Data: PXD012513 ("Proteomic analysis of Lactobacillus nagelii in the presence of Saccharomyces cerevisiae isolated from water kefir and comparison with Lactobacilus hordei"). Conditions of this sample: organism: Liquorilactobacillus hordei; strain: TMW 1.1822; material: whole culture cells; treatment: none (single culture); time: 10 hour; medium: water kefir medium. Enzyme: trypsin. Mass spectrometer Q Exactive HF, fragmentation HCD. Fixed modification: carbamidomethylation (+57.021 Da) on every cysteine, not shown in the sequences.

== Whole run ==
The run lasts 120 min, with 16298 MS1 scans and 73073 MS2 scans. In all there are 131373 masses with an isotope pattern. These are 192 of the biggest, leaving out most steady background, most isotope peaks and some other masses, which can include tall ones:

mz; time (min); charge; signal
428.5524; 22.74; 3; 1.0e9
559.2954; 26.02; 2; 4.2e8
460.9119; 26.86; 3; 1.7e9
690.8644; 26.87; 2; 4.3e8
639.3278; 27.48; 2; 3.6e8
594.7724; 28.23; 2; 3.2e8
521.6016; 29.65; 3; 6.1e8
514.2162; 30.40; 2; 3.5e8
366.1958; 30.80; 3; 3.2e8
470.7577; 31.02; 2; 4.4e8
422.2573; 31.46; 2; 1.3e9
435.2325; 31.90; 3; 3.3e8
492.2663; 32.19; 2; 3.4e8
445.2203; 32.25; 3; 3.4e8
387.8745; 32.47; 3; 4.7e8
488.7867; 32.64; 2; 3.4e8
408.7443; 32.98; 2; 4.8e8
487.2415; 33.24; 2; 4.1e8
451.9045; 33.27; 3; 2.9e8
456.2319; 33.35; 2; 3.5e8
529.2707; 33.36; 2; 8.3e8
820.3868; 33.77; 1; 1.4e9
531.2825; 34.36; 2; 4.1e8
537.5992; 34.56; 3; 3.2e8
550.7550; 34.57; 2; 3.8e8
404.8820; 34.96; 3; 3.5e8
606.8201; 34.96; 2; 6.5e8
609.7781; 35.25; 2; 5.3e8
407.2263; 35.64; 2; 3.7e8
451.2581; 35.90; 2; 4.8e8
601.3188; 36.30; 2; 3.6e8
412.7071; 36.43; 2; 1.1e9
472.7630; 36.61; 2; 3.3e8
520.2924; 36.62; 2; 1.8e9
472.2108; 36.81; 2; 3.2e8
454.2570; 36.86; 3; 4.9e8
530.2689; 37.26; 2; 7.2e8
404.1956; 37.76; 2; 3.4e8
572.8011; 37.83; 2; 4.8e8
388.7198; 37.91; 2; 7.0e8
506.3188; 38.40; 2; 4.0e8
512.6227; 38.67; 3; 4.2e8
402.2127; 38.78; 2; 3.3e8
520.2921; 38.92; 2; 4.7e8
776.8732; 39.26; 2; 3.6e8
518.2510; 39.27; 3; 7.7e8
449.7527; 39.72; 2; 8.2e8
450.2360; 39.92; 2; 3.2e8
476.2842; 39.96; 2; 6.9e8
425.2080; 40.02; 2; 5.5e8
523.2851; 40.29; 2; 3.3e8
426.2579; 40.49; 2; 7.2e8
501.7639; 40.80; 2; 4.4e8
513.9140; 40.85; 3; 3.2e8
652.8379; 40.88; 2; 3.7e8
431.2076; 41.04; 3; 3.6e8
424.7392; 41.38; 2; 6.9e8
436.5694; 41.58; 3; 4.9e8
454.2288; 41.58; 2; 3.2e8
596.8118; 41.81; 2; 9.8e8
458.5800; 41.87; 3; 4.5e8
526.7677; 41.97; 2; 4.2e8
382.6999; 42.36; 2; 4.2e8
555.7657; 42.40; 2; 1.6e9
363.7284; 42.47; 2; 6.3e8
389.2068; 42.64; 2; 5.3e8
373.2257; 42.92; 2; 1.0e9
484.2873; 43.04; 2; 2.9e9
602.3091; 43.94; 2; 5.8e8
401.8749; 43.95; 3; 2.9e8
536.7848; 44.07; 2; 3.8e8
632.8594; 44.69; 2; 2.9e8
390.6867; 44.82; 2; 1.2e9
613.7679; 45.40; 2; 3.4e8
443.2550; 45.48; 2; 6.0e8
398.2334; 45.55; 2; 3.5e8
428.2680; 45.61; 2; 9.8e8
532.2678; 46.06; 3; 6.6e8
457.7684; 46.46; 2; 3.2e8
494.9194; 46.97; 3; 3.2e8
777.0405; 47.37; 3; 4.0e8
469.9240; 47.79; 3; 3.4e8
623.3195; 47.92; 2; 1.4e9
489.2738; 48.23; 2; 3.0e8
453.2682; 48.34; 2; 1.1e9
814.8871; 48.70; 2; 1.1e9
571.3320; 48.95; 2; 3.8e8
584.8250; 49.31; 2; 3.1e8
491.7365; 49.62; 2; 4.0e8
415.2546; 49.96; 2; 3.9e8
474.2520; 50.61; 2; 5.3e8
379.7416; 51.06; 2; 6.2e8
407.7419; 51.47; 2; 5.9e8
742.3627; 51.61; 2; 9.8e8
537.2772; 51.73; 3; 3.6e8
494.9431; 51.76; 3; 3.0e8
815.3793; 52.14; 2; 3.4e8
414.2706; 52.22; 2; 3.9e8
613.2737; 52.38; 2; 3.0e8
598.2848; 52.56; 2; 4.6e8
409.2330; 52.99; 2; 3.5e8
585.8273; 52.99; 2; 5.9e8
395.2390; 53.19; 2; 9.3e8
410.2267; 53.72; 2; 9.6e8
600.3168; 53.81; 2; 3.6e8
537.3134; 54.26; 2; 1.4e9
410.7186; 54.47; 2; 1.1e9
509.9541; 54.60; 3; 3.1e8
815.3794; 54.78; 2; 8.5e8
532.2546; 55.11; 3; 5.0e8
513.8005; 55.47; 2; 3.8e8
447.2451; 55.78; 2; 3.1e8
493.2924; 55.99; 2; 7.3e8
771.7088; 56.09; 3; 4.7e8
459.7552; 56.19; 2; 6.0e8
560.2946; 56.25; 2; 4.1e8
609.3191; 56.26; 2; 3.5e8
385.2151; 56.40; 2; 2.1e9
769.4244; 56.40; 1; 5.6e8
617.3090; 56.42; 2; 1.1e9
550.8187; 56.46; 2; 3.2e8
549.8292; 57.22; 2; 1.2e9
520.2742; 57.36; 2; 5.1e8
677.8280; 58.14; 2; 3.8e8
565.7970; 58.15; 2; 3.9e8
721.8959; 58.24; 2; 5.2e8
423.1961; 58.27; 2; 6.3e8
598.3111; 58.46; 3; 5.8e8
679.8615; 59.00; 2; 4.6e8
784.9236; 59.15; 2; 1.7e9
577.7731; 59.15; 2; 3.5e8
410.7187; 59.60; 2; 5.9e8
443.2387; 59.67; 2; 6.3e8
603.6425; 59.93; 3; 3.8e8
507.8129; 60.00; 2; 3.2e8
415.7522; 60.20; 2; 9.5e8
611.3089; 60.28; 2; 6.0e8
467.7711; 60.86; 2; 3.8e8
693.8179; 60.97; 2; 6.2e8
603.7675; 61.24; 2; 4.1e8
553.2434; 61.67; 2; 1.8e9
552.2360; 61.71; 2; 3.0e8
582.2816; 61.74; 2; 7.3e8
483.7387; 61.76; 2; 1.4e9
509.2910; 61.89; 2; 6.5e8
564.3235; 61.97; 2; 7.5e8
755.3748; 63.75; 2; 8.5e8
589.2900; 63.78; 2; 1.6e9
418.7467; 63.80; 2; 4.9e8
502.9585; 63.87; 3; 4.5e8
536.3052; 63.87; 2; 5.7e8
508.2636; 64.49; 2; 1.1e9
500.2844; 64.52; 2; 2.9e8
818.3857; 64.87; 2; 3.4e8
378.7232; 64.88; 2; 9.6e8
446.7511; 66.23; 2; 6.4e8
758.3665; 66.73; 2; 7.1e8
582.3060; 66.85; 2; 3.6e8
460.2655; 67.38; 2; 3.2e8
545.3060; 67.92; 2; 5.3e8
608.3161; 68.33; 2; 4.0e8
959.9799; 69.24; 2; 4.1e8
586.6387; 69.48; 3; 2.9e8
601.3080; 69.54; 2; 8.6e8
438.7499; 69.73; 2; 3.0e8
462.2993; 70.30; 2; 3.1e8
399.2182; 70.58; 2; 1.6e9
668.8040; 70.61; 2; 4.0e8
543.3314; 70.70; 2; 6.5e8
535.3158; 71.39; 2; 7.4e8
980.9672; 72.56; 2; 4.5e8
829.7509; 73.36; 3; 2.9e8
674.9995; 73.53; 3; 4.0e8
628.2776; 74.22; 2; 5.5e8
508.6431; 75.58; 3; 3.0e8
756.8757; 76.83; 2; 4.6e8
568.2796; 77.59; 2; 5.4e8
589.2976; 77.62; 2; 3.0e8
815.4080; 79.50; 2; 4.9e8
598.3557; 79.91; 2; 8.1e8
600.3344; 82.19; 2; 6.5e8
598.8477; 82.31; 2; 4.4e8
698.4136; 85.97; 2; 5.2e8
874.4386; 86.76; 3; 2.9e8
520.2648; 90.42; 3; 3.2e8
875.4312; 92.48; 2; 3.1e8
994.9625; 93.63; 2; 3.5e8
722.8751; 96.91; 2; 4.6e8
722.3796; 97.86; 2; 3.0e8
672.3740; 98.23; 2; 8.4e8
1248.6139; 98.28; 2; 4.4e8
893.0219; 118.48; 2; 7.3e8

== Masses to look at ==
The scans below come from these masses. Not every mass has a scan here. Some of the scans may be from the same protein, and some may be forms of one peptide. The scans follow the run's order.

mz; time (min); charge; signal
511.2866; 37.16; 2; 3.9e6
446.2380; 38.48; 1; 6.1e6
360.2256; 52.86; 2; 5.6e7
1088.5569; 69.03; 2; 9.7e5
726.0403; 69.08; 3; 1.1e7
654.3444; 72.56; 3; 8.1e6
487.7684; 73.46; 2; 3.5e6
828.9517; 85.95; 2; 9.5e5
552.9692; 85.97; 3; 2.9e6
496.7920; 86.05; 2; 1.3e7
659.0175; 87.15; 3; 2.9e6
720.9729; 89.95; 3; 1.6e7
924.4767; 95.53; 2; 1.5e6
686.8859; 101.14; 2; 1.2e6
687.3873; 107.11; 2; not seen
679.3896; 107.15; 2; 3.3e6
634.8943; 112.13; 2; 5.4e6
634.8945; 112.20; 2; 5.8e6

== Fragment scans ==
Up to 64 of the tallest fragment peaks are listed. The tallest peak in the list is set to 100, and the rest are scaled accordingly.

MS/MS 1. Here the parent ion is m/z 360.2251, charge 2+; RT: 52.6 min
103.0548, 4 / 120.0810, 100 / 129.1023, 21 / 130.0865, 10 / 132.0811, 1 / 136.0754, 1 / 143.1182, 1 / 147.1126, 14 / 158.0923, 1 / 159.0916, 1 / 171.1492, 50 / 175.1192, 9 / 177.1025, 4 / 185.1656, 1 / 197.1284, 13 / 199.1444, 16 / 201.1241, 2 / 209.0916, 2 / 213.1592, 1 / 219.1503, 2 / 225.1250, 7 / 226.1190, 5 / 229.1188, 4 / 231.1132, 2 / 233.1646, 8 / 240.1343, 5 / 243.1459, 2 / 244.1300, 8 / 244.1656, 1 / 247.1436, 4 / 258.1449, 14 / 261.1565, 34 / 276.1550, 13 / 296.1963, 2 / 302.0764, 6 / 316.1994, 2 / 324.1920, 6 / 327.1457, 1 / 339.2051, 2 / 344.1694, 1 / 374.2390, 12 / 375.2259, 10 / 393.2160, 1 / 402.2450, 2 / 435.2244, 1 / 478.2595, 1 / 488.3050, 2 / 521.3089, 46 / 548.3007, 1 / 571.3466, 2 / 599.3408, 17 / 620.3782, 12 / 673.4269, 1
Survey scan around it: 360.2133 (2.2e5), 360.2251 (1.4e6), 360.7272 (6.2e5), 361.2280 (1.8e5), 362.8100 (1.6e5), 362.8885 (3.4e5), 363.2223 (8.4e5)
Marked peaks: -
Top candidate: none found

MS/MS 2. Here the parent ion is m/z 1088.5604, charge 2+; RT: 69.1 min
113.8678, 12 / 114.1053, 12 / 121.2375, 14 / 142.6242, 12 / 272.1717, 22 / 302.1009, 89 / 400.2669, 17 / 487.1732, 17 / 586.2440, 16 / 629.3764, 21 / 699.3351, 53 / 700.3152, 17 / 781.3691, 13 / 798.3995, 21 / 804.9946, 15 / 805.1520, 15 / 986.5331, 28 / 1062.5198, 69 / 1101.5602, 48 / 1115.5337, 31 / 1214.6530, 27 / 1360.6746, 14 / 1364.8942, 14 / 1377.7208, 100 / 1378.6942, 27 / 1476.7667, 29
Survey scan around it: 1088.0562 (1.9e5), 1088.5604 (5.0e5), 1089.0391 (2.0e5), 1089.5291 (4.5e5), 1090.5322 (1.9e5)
Marked peaks: y2 at 272.1717, y3 at 400.2669, y5 at 629.3764, y9 at 986.5331, y10 at 1101.5602, y11 at 1214.6530, y12 at 1377.7208, y13 at 1476.7667, b5 at 586.2440, b6 at 699.3351, b7 at 798.3995, y12-17 at 1360.6746, b7-17 at 781.3691
Top candidate: VNDEQLVYLDNAATTQKPR selected as M+1 (firm, 99%)
Source protein: Cysteine desulfurase (BSQ49_06975, A0A3Q8CKE9, Liquorilactobacillus hordei)

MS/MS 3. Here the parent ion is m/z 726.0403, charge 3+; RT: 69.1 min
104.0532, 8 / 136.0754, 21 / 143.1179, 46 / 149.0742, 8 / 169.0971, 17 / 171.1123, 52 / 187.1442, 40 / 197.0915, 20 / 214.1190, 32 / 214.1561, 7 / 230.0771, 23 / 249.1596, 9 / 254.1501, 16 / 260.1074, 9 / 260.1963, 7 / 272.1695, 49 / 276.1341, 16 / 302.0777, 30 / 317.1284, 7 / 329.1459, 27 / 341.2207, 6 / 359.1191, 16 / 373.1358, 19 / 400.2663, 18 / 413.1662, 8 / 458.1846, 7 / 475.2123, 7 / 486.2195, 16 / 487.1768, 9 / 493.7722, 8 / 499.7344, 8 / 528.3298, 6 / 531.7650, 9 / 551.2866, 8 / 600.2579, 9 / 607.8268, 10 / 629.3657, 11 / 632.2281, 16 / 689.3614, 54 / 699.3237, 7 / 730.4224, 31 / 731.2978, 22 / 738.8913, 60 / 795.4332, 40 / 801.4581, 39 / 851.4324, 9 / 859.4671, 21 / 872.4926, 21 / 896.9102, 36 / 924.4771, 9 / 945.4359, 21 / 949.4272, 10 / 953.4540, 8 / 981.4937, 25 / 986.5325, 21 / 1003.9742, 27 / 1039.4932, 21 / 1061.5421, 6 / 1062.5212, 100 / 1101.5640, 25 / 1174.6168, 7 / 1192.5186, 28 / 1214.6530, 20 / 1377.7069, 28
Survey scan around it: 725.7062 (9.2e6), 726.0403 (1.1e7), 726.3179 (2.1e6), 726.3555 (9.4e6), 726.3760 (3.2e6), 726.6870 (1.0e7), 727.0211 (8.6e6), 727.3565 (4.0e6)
Marked peaks: y2 at 272.1695, y3 at 400.2663, y4 at 528.3298, y5 at 629.3657, y6 at 730.4224, y7 at 801.4581, y8 at 872.4926, y9 at 986.5325, y9(2+) at 493.7722, y10 at 1101.5640, y10(2+) at 551.2866, y11 at 1214.6530, y11(2+) at 607.8268, y12 at 1377.7069, y12(2+) at 689.3614, y13(2+) at 738.8913, y14(2+) at 795.4332, y15(2+) at 859.4671, y17(2+) at 981.4937, b2 at 214.1190, b3 at 329.1459, b4 at 458.1846, b6 at 699.3237, b2-17 at 197.0915, internal ND at 230.0771, internal QLV at 341.2207, internal NDE at 359.1191, internal DEQ at 373.1358, internal DEQL at 486.2195, internal NDEQ at 487.1768, Imm-Y at 136.0754
Top candidate: VNDEQLVYLDNAATTQKPR selected as M+1 (firm, 99%)
Source protein: Cysteine desulfurase (BSQ49_06975, A0A3Q8CKE9, Liquorilactobacillus hordei)

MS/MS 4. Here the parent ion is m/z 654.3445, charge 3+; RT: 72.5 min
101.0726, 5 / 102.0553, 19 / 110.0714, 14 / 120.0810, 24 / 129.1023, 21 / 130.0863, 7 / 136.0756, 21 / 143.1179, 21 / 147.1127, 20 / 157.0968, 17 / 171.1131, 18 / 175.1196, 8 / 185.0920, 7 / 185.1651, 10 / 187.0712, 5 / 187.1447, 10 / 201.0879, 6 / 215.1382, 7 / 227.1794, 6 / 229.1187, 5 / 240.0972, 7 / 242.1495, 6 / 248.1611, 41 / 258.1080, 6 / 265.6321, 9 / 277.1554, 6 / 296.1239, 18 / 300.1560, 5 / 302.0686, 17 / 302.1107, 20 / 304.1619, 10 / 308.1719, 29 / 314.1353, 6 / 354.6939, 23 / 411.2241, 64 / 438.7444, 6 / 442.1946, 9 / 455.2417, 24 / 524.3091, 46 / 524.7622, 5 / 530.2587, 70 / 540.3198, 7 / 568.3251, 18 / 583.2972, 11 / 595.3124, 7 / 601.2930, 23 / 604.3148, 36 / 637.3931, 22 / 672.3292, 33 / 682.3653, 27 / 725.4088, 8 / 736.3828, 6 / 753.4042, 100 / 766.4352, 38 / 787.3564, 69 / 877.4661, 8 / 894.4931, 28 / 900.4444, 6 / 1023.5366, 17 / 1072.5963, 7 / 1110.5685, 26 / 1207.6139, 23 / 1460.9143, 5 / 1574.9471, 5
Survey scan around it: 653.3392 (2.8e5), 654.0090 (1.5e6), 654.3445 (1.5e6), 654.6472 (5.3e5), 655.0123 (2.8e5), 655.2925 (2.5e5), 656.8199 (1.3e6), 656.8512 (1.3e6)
Marked peaks: y1 at 147.1127, y2 at 248.1611, y3 at 411.2241, y4 at 524.3091, y5 at 637.3931, y6 at 766.4352, y7 at 894.4931, y8 at 1023.5366, y9 at 1110.5685, y10 at 1207.6139, y10(2+) at 604.3148, b2 at 171.1131, b3 at 308.1719, b4 at 455.2417, b5 at 568.3251, b6 at 682.3653, b7 at 753.4042, y1-18 at 129.1023, y1-17 at 130.0863, y7-17 at 877.4661, y7-18(2+) at 438.7444, y10-18(2+) at 595.3124, b7-17 at 736.3828, b10-18(2+) at 524.7622, a2 at 143.1179, a7 at 725.4088, internal PS-28 at 157.0968, internal PS at 185.0920, internal EQ-18 at 240.0972, internal EQ at 258.1080, internal IY at 277.1554, internal PSE-18 at 296.1239, internal PSE at 314.1353, internal PSEQ at 442.1946, Imm-Q at 101.0726, Imm-E at 102.0553, Imm-H at 110.0714, Imm-F at 120.0810, Imm-Y at 136.0756
Top candidate: VAHFINAPSEQEIIYTK selected as M+1 (firm, 99%)
Source protein: Cysteine desulfurase (BSQ49_06975, A0A3Q8CKE9, Liquorilactobacillus hordei)

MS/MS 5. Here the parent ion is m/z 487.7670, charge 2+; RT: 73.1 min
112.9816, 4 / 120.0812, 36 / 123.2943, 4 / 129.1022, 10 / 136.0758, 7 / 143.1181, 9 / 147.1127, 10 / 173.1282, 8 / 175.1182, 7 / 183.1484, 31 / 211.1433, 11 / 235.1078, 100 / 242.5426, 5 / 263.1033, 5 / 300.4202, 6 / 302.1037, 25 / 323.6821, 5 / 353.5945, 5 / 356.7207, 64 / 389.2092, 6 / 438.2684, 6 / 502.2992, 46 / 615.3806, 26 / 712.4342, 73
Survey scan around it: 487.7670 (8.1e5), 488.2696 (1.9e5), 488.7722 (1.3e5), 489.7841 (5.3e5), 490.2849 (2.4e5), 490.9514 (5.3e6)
Marked peaks: y1 at 147.1127, y3 at 389.2092, y4 at 502.2992, y5 at 615.3806, y6 at 712.4342, y6(2+) at 356.7207, b2 at 263.1033, y1-18 at 129.1022, a2 at 235.1078, internal PI-28 at 183.1484, internal PI at 211.1433, internal PILN at 438.2684, Imm-F at 120.0812
Top candidate: DFPILNQK (firm, 99%)
Source protein: Cysteine desulfurase (BSQ49_06975, A0A3Q8CKE9, Liquorilactobacillus hordei)

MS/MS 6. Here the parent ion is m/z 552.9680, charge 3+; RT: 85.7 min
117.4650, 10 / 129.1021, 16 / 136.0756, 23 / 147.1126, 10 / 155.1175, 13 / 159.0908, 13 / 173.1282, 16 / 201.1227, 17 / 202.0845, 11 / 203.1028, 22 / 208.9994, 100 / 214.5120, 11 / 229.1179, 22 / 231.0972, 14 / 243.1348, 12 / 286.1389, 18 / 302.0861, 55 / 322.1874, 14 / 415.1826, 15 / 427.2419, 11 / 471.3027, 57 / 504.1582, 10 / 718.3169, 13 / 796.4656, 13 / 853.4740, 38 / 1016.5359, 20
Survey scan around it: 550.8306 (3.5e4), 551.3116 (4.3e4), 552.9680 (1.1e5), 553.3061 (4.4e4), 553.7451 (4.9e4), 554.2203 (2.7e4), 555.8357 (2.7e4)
Marked peaks: y4 at 471.3027, y7 at 796.4656, y8(2+) at 427.2419, b2 at 229.1179, b3 at 286.1389, a2 at 201.1227, internal DGLE at 415.1826, Imm-Y at 136.0756
Top candidate: IDGLEIYGPLDPAKR (good, 90%)
Source protein: Cysteine desulfurase (BSQ49_06975, A0A3Q8CKE9, Liquorilactobacillus hordei)

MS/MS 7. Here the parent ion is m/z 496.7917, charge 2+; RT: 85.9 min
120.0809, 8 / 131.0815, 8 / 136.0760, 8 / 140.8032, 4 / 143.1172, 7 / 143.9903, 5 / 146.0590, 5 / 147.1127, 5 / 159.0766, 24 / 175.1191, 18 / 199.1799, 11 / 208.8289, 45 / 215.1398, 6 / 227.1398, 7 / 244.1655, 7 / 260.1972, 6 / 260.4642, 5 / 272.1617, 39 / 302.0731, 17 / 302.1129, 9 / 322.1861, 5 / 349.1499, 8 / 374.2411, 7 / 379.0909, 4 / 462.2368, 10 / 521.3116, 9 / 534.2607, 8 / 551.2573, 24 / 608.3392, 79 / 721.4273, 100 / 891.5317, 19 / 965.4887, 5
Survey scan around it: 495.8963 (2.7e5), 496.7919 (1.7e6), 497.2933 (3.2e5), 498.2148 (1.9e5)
Marked peaks: y1 at 147.1127, y2 at 260.1972, y3 at 374.2411, y4 at 521.3116, y5 at 608.3392, y6 at 721.4273, y8 at 891.5317, b2 at 159.0766, b3 at 272.1617, a2 at 131.0815, a3 at 244.1655, internal SFN at 349.1499, internal ISFN at 462.2368, Imm-F at 120.0809
Top candidate: TGIISFNLK (firm, 99%)
Source protein: Cysteine desulfurase (BSQ49_06975, A0A3Q8CKE9, Liquorilactobacillus hordei)

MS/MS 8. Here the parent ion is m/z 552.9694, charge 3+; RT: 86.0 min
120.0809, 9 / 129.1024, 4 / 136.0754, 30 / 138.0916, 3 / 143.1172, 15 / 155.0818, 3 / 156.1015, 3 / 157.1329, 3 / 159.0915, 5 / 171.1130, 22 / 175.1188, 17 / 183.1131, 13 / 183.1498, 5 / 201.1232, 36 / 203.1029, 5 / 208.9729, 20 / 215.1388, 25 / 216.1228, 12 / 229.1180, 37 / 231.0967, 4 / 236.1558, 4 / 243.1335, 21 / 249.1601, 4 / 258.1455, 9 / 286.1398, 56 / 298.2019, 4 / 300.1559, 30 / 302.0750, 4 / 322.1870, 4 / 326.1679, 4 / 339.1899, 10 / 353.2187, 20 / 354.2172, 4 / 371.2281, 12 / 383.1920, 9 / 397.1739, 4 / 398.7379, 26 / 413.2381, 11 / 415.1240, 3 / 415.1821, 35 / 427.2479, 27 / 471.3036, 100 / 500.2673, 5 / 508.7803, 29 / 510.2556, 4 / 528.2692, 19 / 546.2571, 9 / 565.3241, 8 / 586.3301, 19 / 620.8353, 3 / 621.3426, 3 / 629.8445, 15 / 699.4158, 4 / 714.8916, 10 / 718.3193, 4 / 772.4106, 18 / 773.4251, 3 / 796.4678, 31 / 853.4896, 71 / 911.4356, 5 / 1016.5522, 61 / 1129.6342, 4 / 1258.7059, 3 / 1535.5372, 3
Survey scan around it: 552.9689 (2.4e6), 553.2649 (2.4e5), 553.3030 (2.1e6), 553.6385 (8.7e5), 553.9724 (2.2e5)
The same precursor as scan 6 and at about the same time. The peaks in common include scan 6's b2, b3, y4, y7 and y8(2+).
Marked peaks: y1 at 175.1188, y4 at 471.3036, y4(2+) at 236.1558, y5 at 586.3301, y6 at 699.4158, y7 at 796.4678, y7(2+) at 398.7379, y8 at 853.4896, y8(2+) at 427.2479, y9 at 1016.5522, y9(2+) at 508.7803, y10 at 1129.6342, y10(2+) at 565.3241, y11(2+) at 629.8445, y13(2+) at 714.8916, y14(2+) at 772.4106, b2 at 229.1180, b3 at 286.1398, b5 at 528.2692, y9-17(2+) at 500.2673, y11-18(2+) at 620.8353, b5-18 at 510.2556, a2 at 201.1232, a3 at 258.1455, internal GL-28 at 143.1172, internal GP at 155.0818, internal GL at 171.1130, internal LE-28 at 215.1388, internal LE at 243.1335, internal GLE at 300.1559, internal GPLD at 383.1920, internal GLEI at 413.2381, internal DGLE at 415.1821, Imm-Y at 136.0754, y11-18(2+) iso1 at 621.3426
Top candidate: IDGLEIYGPLDPAKR (firm, 99%)
Source protein: Cysteine desulfurase (BSQ49_06975, A0A3Q8CKE9, Liquorilactobacillus hordei)

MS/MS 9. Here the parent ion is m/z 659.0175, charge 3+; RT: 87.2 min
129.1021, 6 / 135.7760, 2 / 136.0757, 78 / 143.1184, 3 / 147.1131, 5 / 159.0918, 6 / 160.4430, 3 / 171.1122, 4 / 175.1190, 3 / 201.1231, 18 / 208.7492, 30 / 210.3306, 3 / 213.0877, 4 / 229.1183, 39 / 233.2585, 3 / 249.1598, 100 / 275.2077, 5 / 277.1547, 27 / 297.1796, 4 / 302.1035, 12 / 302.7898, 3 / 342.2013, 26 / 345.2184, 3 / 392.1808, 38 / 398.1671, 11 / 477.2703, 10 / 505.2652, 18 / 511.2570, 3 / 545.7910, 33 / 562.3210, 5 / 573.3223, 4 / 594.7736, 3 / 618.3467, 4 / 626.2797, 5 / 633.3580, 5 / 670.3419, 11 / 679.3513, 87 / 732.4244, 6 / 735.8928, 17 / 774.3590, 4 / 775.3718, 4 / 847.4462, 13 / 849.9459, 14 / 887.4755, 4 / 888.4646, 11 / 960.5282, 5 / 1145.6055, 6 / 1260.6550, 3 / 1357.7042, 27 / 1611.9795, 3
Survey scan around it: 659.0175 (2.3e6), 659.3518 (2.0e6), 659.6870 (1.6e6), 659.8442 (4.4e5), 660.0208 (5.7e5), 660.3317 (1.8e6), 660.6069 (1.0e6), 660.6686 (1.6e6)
Marked peaks: y1 at 147.1131, y2 at 275.2077, y5 at 562.3210, y6 at 633.3580, y7 at 732.4244, y8 at 847.4462, y9 at 960.5282, y11 at 1145.6055, y11(2+) at 573.3223, y12 at 1260.6550, y13 at 1357.7042, y13(2+) at 679.3513, y14(2+) at 735.8928, y16(2+) at 849.9459, b2 at 277.1547, b3 at 392.1808, b4 at 505.2652, b5 at 618.3467, y1-18 at 129.1021, y13-18(2+) at 670.3419, a2 at 249.1598, a4 at 477.2703, internal VA-28 at 143.1184, internal VA at 171.1122, internal ID-28 at 201.1231, internal PD at 213.0877, internal ID at 229.1183, internal IDL at 342.2013, internal PDGQ at 398.1671, internal PDGQLD at 626.2797, Imm-Y at 136.0757
Top candidate: YIDLLPDGQLDVASAEKK (firm, 99%)
Source protein: Cysteine desulfurase (BSQ49_06975, A0A3Q8CKE9, Liquorilactobacillus hordei)

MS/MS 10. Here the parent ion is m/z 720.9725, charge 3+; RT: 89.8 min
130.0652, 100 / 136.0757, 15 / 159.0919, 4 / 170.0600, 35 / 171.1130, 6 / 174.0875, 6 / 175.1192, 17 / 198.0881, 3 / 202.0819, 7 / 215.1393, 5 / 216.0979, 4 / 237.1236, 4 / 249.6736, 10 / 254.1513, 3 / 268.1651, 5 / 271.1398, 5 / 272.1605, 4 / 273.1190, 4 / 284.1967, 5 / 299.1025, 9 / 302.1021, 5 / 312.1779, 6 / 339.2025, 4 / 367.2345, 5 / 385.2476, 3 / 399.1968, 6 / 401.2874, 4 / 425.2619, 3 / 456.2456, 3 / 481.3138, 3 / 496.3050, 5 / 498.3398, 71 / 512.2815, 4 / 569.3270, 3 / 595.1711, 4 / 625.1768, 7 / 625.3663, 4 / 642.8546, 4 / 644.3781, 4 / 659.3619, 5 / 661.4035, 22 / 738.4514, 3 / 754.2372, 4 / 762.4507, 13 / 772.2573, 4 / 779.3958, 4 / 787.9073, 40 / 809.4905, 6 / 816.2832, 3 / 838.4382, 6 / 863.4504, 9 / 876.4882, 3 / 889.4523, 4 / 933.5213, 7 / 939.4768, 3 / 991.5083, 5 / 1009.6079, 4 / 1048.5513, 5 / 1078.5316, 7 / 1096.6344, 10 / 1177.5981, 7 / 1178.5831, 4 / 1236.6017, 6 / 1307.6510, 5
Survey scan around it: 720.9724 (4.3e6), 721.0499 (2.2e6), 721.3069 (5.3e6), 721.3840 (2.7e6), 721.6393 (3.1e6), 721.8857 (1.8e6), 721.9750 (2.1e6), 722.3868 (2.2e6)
Marked peaks: -
Top candidate: not identified

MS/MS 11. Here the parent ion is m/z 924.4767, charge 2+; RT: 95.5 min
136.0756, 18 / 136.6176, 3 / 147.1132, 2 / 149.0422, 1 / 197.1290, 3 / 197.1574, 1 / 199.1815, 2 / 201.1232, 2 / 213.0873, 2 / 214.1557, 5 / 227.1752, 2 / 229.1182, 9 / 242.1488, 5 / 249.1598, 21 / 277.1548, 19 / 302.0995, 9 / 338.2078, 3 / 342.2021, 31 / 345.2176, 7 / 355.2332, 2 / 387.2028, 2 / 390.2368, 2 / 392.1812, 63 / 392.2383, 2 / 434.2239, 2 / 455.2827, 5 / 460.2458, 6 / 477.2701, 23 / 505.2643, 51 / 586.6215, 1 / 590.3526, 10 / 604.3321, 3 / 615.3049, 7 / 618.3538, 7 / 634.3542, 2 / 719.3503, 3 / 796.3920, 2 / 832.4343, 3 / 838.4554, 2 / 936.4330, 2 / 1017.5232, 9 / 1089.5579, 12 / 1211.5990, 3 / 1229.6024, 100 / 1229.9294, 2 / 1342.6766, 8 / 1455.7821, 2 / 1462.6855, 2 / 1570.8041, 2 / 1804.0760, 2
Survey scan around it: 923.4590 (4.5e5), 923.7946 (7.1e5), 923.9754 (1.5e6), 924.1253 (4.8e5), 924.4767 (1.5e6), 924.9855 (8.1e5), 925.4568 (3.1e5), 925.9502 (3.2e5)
Marked peaks: y1 at 147.1132, y4 at 434.2239, y6 at 604.3321, y7 at 719.3503, y8 at 832.4343, y10 at 1017.5232, y12 at 1229.6024, y12(2+) at 615.3049, y14 at 1455.7821, y15 at 1570.8041, b2 at 277.1548, b3 at 392.1812, b4 at 505.2643, b5 at 618.3538, b12 at 1342.6766, y12-18 at 1211.5990, a2 at 249.1598, a4 at 477.2701, a5 at 590.3526, internal LL-28 at 199.1815, internal ID-28 at 201.1232, internal PD at 213.0873, internal QL-28 at 214.1557, internal LL at 227.1752, internal ID at 229.1182, internal QL at 242.1488, internal IDL at 342.2021, Imm-Y at 136.0756
Top candidate: YIDLLPDGQLDVASAEK selected as M+1 (firm, 99%)
Source protein: Cysteine desulfurase (BSQ49_06975, A0A3Q8CKE9, Liquorilactobacillus hordei)

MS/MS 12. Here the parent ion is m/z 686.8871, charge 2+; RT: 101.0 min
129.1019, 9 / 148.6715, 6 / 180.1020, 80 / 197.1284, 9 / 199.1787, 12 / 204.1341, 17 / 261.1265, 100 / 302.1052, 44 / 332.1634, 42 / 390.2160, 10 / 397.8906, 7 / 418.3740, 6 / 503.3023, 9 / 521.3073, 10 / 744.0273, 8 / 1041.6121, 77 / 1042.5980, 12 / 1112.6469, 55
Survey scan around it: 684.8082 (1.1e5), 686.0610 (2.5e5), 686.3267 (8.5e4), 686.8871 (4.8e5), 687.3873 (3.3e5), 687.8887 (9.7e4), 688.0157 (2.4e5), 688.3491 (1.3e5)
Marked peaks: y2 at 204.1341, y3 at 390.2160, y4 at 503.3023, y10 at 1041.6121, y10(2+) at 521.3073, y11 at 1112.6469, b2 at 261.1265, b3 at 332.1634, y1-18 at 129.1019, b2-64 at 197.1284
Top candidate: LM(ox)APTGIGILWGK (good, 90%)
Source protein: Cysteine desulfurase (BSQ49_06975, A0A3Q8CKE9, Liquorilactobacillus hordei)

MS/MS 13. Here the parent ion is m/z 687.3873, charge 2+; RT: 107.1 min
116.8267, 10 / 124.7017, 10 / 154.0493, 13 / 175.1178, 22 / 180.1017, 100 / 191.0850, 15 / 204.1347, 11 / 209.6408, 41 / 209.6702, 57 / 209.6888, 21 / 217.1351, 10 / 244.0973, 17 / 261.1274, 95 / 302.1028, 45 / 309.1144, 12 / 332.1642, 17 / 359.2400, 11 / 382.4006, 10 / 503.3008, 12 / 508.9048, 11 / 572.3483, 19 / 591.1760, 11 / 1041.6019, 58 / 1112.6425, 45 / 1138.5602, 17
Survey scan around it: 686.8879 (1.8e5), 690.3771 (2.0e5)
Marked peaks: y2 at 204.1347, y4 at 503.3008, y10 at 1041.6019, y11 at 1112.6425, b2 at 261.1274, b3 at 332.1642
Top candidate: LM(ox)APTGIGILWGK selected as M+1 (fair, 80%)
Source protein: Cysteine desulfurase (BSQ49_06975, A0A3Q8CKE9, Liquorilactobacillus hordei), if the peptide is right

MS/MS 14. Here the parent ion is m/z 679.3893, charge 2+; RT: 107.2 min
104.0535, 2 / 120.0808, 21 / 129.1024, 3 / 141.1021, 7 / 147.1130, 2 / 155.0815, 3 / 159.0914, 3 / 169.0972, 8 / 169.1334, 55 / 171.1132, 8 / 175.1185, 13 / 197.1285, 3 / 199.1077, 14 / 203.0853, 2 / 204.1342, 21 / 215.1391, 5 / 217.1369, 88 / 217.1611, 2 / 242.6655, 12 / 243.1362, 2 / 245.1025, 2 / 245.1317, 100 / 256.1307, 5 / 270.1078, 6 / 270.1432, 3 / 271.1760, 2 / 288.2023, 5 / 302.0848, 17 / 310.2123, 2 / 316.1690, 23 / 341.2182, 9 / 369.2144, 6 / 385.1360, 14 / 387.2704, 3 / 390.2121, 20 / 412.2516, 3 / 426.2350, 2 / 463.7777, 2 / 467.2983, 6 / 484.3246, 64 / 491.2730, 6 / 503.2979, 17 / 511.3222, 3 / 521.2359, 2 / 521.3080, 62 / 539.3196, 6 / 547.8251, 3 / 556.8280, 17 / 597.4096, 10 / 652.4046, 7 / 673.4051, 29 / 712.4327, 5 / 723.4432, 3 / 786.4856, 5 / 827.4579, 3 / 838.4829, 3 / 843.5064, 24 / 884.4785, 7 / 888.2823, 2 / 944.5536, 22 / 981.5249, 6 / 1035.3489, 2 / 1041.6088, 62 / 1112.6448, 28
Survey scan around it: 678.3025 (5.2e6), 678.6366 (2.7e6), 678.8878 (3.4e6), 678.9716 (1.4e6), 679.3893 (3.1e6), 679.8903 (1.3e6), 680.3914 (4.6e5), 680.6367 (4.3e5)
Marked peaks: y1 at 147.1130, y2 at 204.1342, y3 at 390.2121, y4 at 503.2979, y6 at 673.4051, y7 at 786.4856, y8 at 843.5064, y9 at 944.5536, y10 at 1041.6088, y10(2+) at 521.3080, y11 at 1112.6448, y11(2+) at 556.8280, b2 at 245.1317, b3 at 316.1690, y1-18 at 129.1024, y9-18(2+) at 463.7777, y11-18(2+) at 547.8251, a2 at 217.1369, internal AP-28 at 141.1021, internal AP at 169.0972, internal GI at 171.1132, internal PT at 199.1077, internal MA at 203.0853, internal PTG at 256.1307, internal APT at 270.1432, internal GIGI at 341.2182, internal PTGI at 369.2144, internal PTGIG at 426.2350, internal PTGIGI at 539.3196, Imm-M at 104.0535, Imm-W at 159.0914
Top candidate: LMAPTGIGILWGK selected as M+1 (firm, 99%)
Source protein: Cysteine desulfurase (BSQ49_06975, A0A3Q8CKE9, Liquorilactobacillus hordei)

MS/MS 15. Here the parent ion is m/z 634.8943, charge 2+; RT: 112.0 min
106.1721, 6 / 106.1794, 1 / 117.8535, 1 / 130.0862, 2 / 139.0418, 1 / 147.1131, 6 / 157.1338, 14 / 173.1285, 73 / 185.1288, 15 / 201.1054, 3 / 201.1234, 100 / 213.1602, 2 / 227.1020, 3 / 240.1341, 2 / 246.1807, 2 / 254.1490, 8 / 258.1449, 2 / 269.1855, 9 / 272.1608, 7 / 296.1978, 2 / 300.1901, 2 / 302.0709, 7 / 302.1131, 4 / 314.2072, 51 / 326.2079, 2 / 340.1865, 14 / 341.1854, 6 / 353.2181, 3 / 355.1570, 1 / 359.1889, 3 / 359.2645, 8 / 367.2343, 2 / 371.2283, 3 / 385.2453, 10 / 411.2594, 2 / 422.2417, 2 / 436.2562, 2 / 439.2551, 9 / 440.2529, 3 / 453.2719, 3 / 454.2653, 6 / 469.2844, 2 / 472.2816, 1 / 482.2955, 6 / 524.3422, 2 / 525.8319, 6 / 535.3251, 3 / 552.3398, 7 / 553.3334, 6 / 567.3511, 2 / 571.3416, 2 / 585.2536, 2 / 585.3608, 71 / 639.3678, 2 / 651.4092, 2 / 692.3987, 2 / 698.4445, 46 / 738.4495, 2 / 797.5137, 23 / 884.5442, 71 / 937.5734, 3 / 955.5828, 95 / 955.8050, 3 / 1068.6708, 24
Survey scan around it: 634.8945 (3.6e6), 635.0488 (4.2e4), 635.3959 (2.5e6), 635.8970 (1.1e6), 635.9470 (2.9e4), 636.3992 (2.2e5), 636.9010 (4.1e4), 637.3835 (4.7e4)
Marked peaks: y1 at 147.1131, y2 at 246.1807, y3 at 359.2645, y5 at 585.3608, y6 at 698.4445, y7 at 797.5137, y8 at 884.5442, y9 at 955.5828, y10 at 1068.6708, b2 at 201.1234, b3 at 314.2072, b4 at 385.2453, b5 at 472.2816, b6 at 571.3416, y1-17 at 130.0862, y5-18 at 567.3511, y9-18 at 937.5734, y9-18(2+) at 469.2844, y10-18(2+) at 525.8319, b3-18 at 296.1978, b4-18 at 367.2343, b5-18 at 454.2653, b6-18 at 553.3334, a2 at 173.1285, internal IA-28 at 157.1338, internal IA at 185.1288, internal VL at 213.1602, internal PE at 227.1020, internal ASV-18 at 240.1341, internal IAS-18 at 254.1490, internal ASV at 258.1449, internal IAS at 272.1608, internal SVL at 300.1901, internal LPE at 340.1865, internal IASV at 371.2283, internal VLPE at 439.2551, internal LPEL at 453.2719
Top candidate: SLIASVLPELVK (firm, 99%)
Source protein: Cysteine desulfurase (BSQ49_06975, A0A3Q8CKE9, Liquorilactobacillus hordei)

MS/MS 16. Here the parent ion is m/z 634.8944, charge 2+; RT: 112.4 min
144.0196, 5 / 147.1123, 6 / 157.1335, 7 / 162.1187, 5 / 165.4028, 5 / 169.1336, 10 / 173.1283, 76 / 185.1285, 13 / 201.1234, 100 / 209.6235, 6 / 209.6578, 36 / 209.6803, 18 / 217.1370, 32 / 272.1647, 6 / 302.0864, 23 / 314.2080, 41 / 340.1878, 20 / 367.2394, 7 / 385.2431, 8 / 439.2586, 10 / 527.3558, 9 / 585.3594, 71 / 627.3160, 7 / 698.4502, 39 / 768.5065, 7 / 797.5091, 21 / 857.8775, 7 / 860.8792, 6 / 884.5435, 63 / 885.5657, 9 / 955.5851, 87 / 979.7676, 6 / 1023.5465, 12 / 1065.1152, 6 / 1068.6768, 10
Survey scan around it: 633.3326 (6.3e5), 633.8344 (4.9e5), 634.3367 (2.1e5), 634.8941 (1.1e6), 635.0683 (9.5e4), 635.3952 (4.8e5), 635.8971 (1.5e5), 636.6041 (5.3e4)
Same precursor as scan 15 and at about the same time. The peaks in common include scan 15's b4, y1, y5, y6, y7, y8, y9 and y10.
Marked peaks: y1 at 147.1123, y5 at 585.3594, y6 at 698.4502, y7 at 797.5091, y8 at 884.5435, y9 at 955.5851, y10 at 1068.6768, b2 at 201.1234, b3 at 314.2080, b4 at 385.2431, b4-18 at 367.2394, a2 at 173.1283, internal IA-28 at 157.1335, internal IA at 185.1285, internal LPE at 340.1878
Top candidate: SLIASVLPELVK (firm, 99%)
Source protein: Cysteine desulfurase (BSQ49_06975, A0A3Q8CKE9, Liquorilactobacillus hordei)

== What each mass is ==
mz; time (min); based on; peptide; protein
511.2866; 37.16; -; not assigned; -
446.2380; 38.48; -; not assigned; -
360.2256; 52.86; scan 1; not assigned; -
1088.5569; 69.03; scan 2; VNDEQLVYLDNAATTQKPR selected as M+1; Cysteine desulfurase (A0A3Q8CKE9)
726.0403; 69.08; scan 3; VNDEQLVYLDNAATTQKPR selected as M+1; Cysteine desulfurase (A0A3Q8CKE9)
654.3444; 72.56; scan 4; VAHFINAPSEQEIIYTK selected as M+1; Cysteine desulfurase (A0A3Q8CKE9)
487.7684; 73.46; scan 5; DFPILNQK; Cysteine desulfurase (A0A3Q8CKE9)
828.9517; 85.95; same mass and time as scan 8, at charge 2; IDGLEIYGPLDPAKR; Cysteine desulfurase (A0A3Q8CKE9)
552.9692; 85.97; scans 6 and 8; IDGLEIYGPLDPAKR; Cysteine desulfurase (A0A3Q8CKE9)
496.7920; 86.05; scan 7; TGIISFNLK; Cysteine desulfurase (A0A3Q8CKE9)
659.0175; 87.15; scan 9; YIDLLPDGQLDVASAEKK; Cysteine desulfurase (A0A3Q8CKE9)
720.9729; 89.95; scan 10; not assigned; -
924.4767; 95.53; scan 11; YIDLLPDGQLDVASAEK selected as M+1; Cysteine desulfurase (A0A3Q8CKE9)
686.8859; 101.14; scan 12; LM(ox)APTGIGILWGK; Cysteine desulfurase (A0A3Q8CKE9)
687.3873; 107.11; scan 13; LM(ox)APTGIGILWGK selected as M+1 (uncertain); Cysteine desulfurase (A0A3Q8CKE9), if the peptide is right
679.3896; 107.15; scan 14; LMAPTGIGILWGK selected as M+1; Cysteine desulfurase (A0A3Q8CKE9)
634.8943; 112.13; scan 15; SLIASVLPELVK; Cysteine desulfurase (A0A3Q8CKE9)
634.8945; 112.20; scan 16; SLIASVLPELVK; Cysteine desulfurase (A0A3Q8CKE9)

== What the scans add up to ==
- Scans 2, 3, 4, 5, 6, 7, 8, 9, 11, 12, 14, 15 and 16: 9 peptides of Cysteine desulfurase (BSQ49_06975, A0A3Q8CKE9, Liquorilactobacillus hordei). These scans cover residues 11-37, 76-92, 143-160, 227-239 and 307-342 of its 412 residues. Scan 13 may belong here too.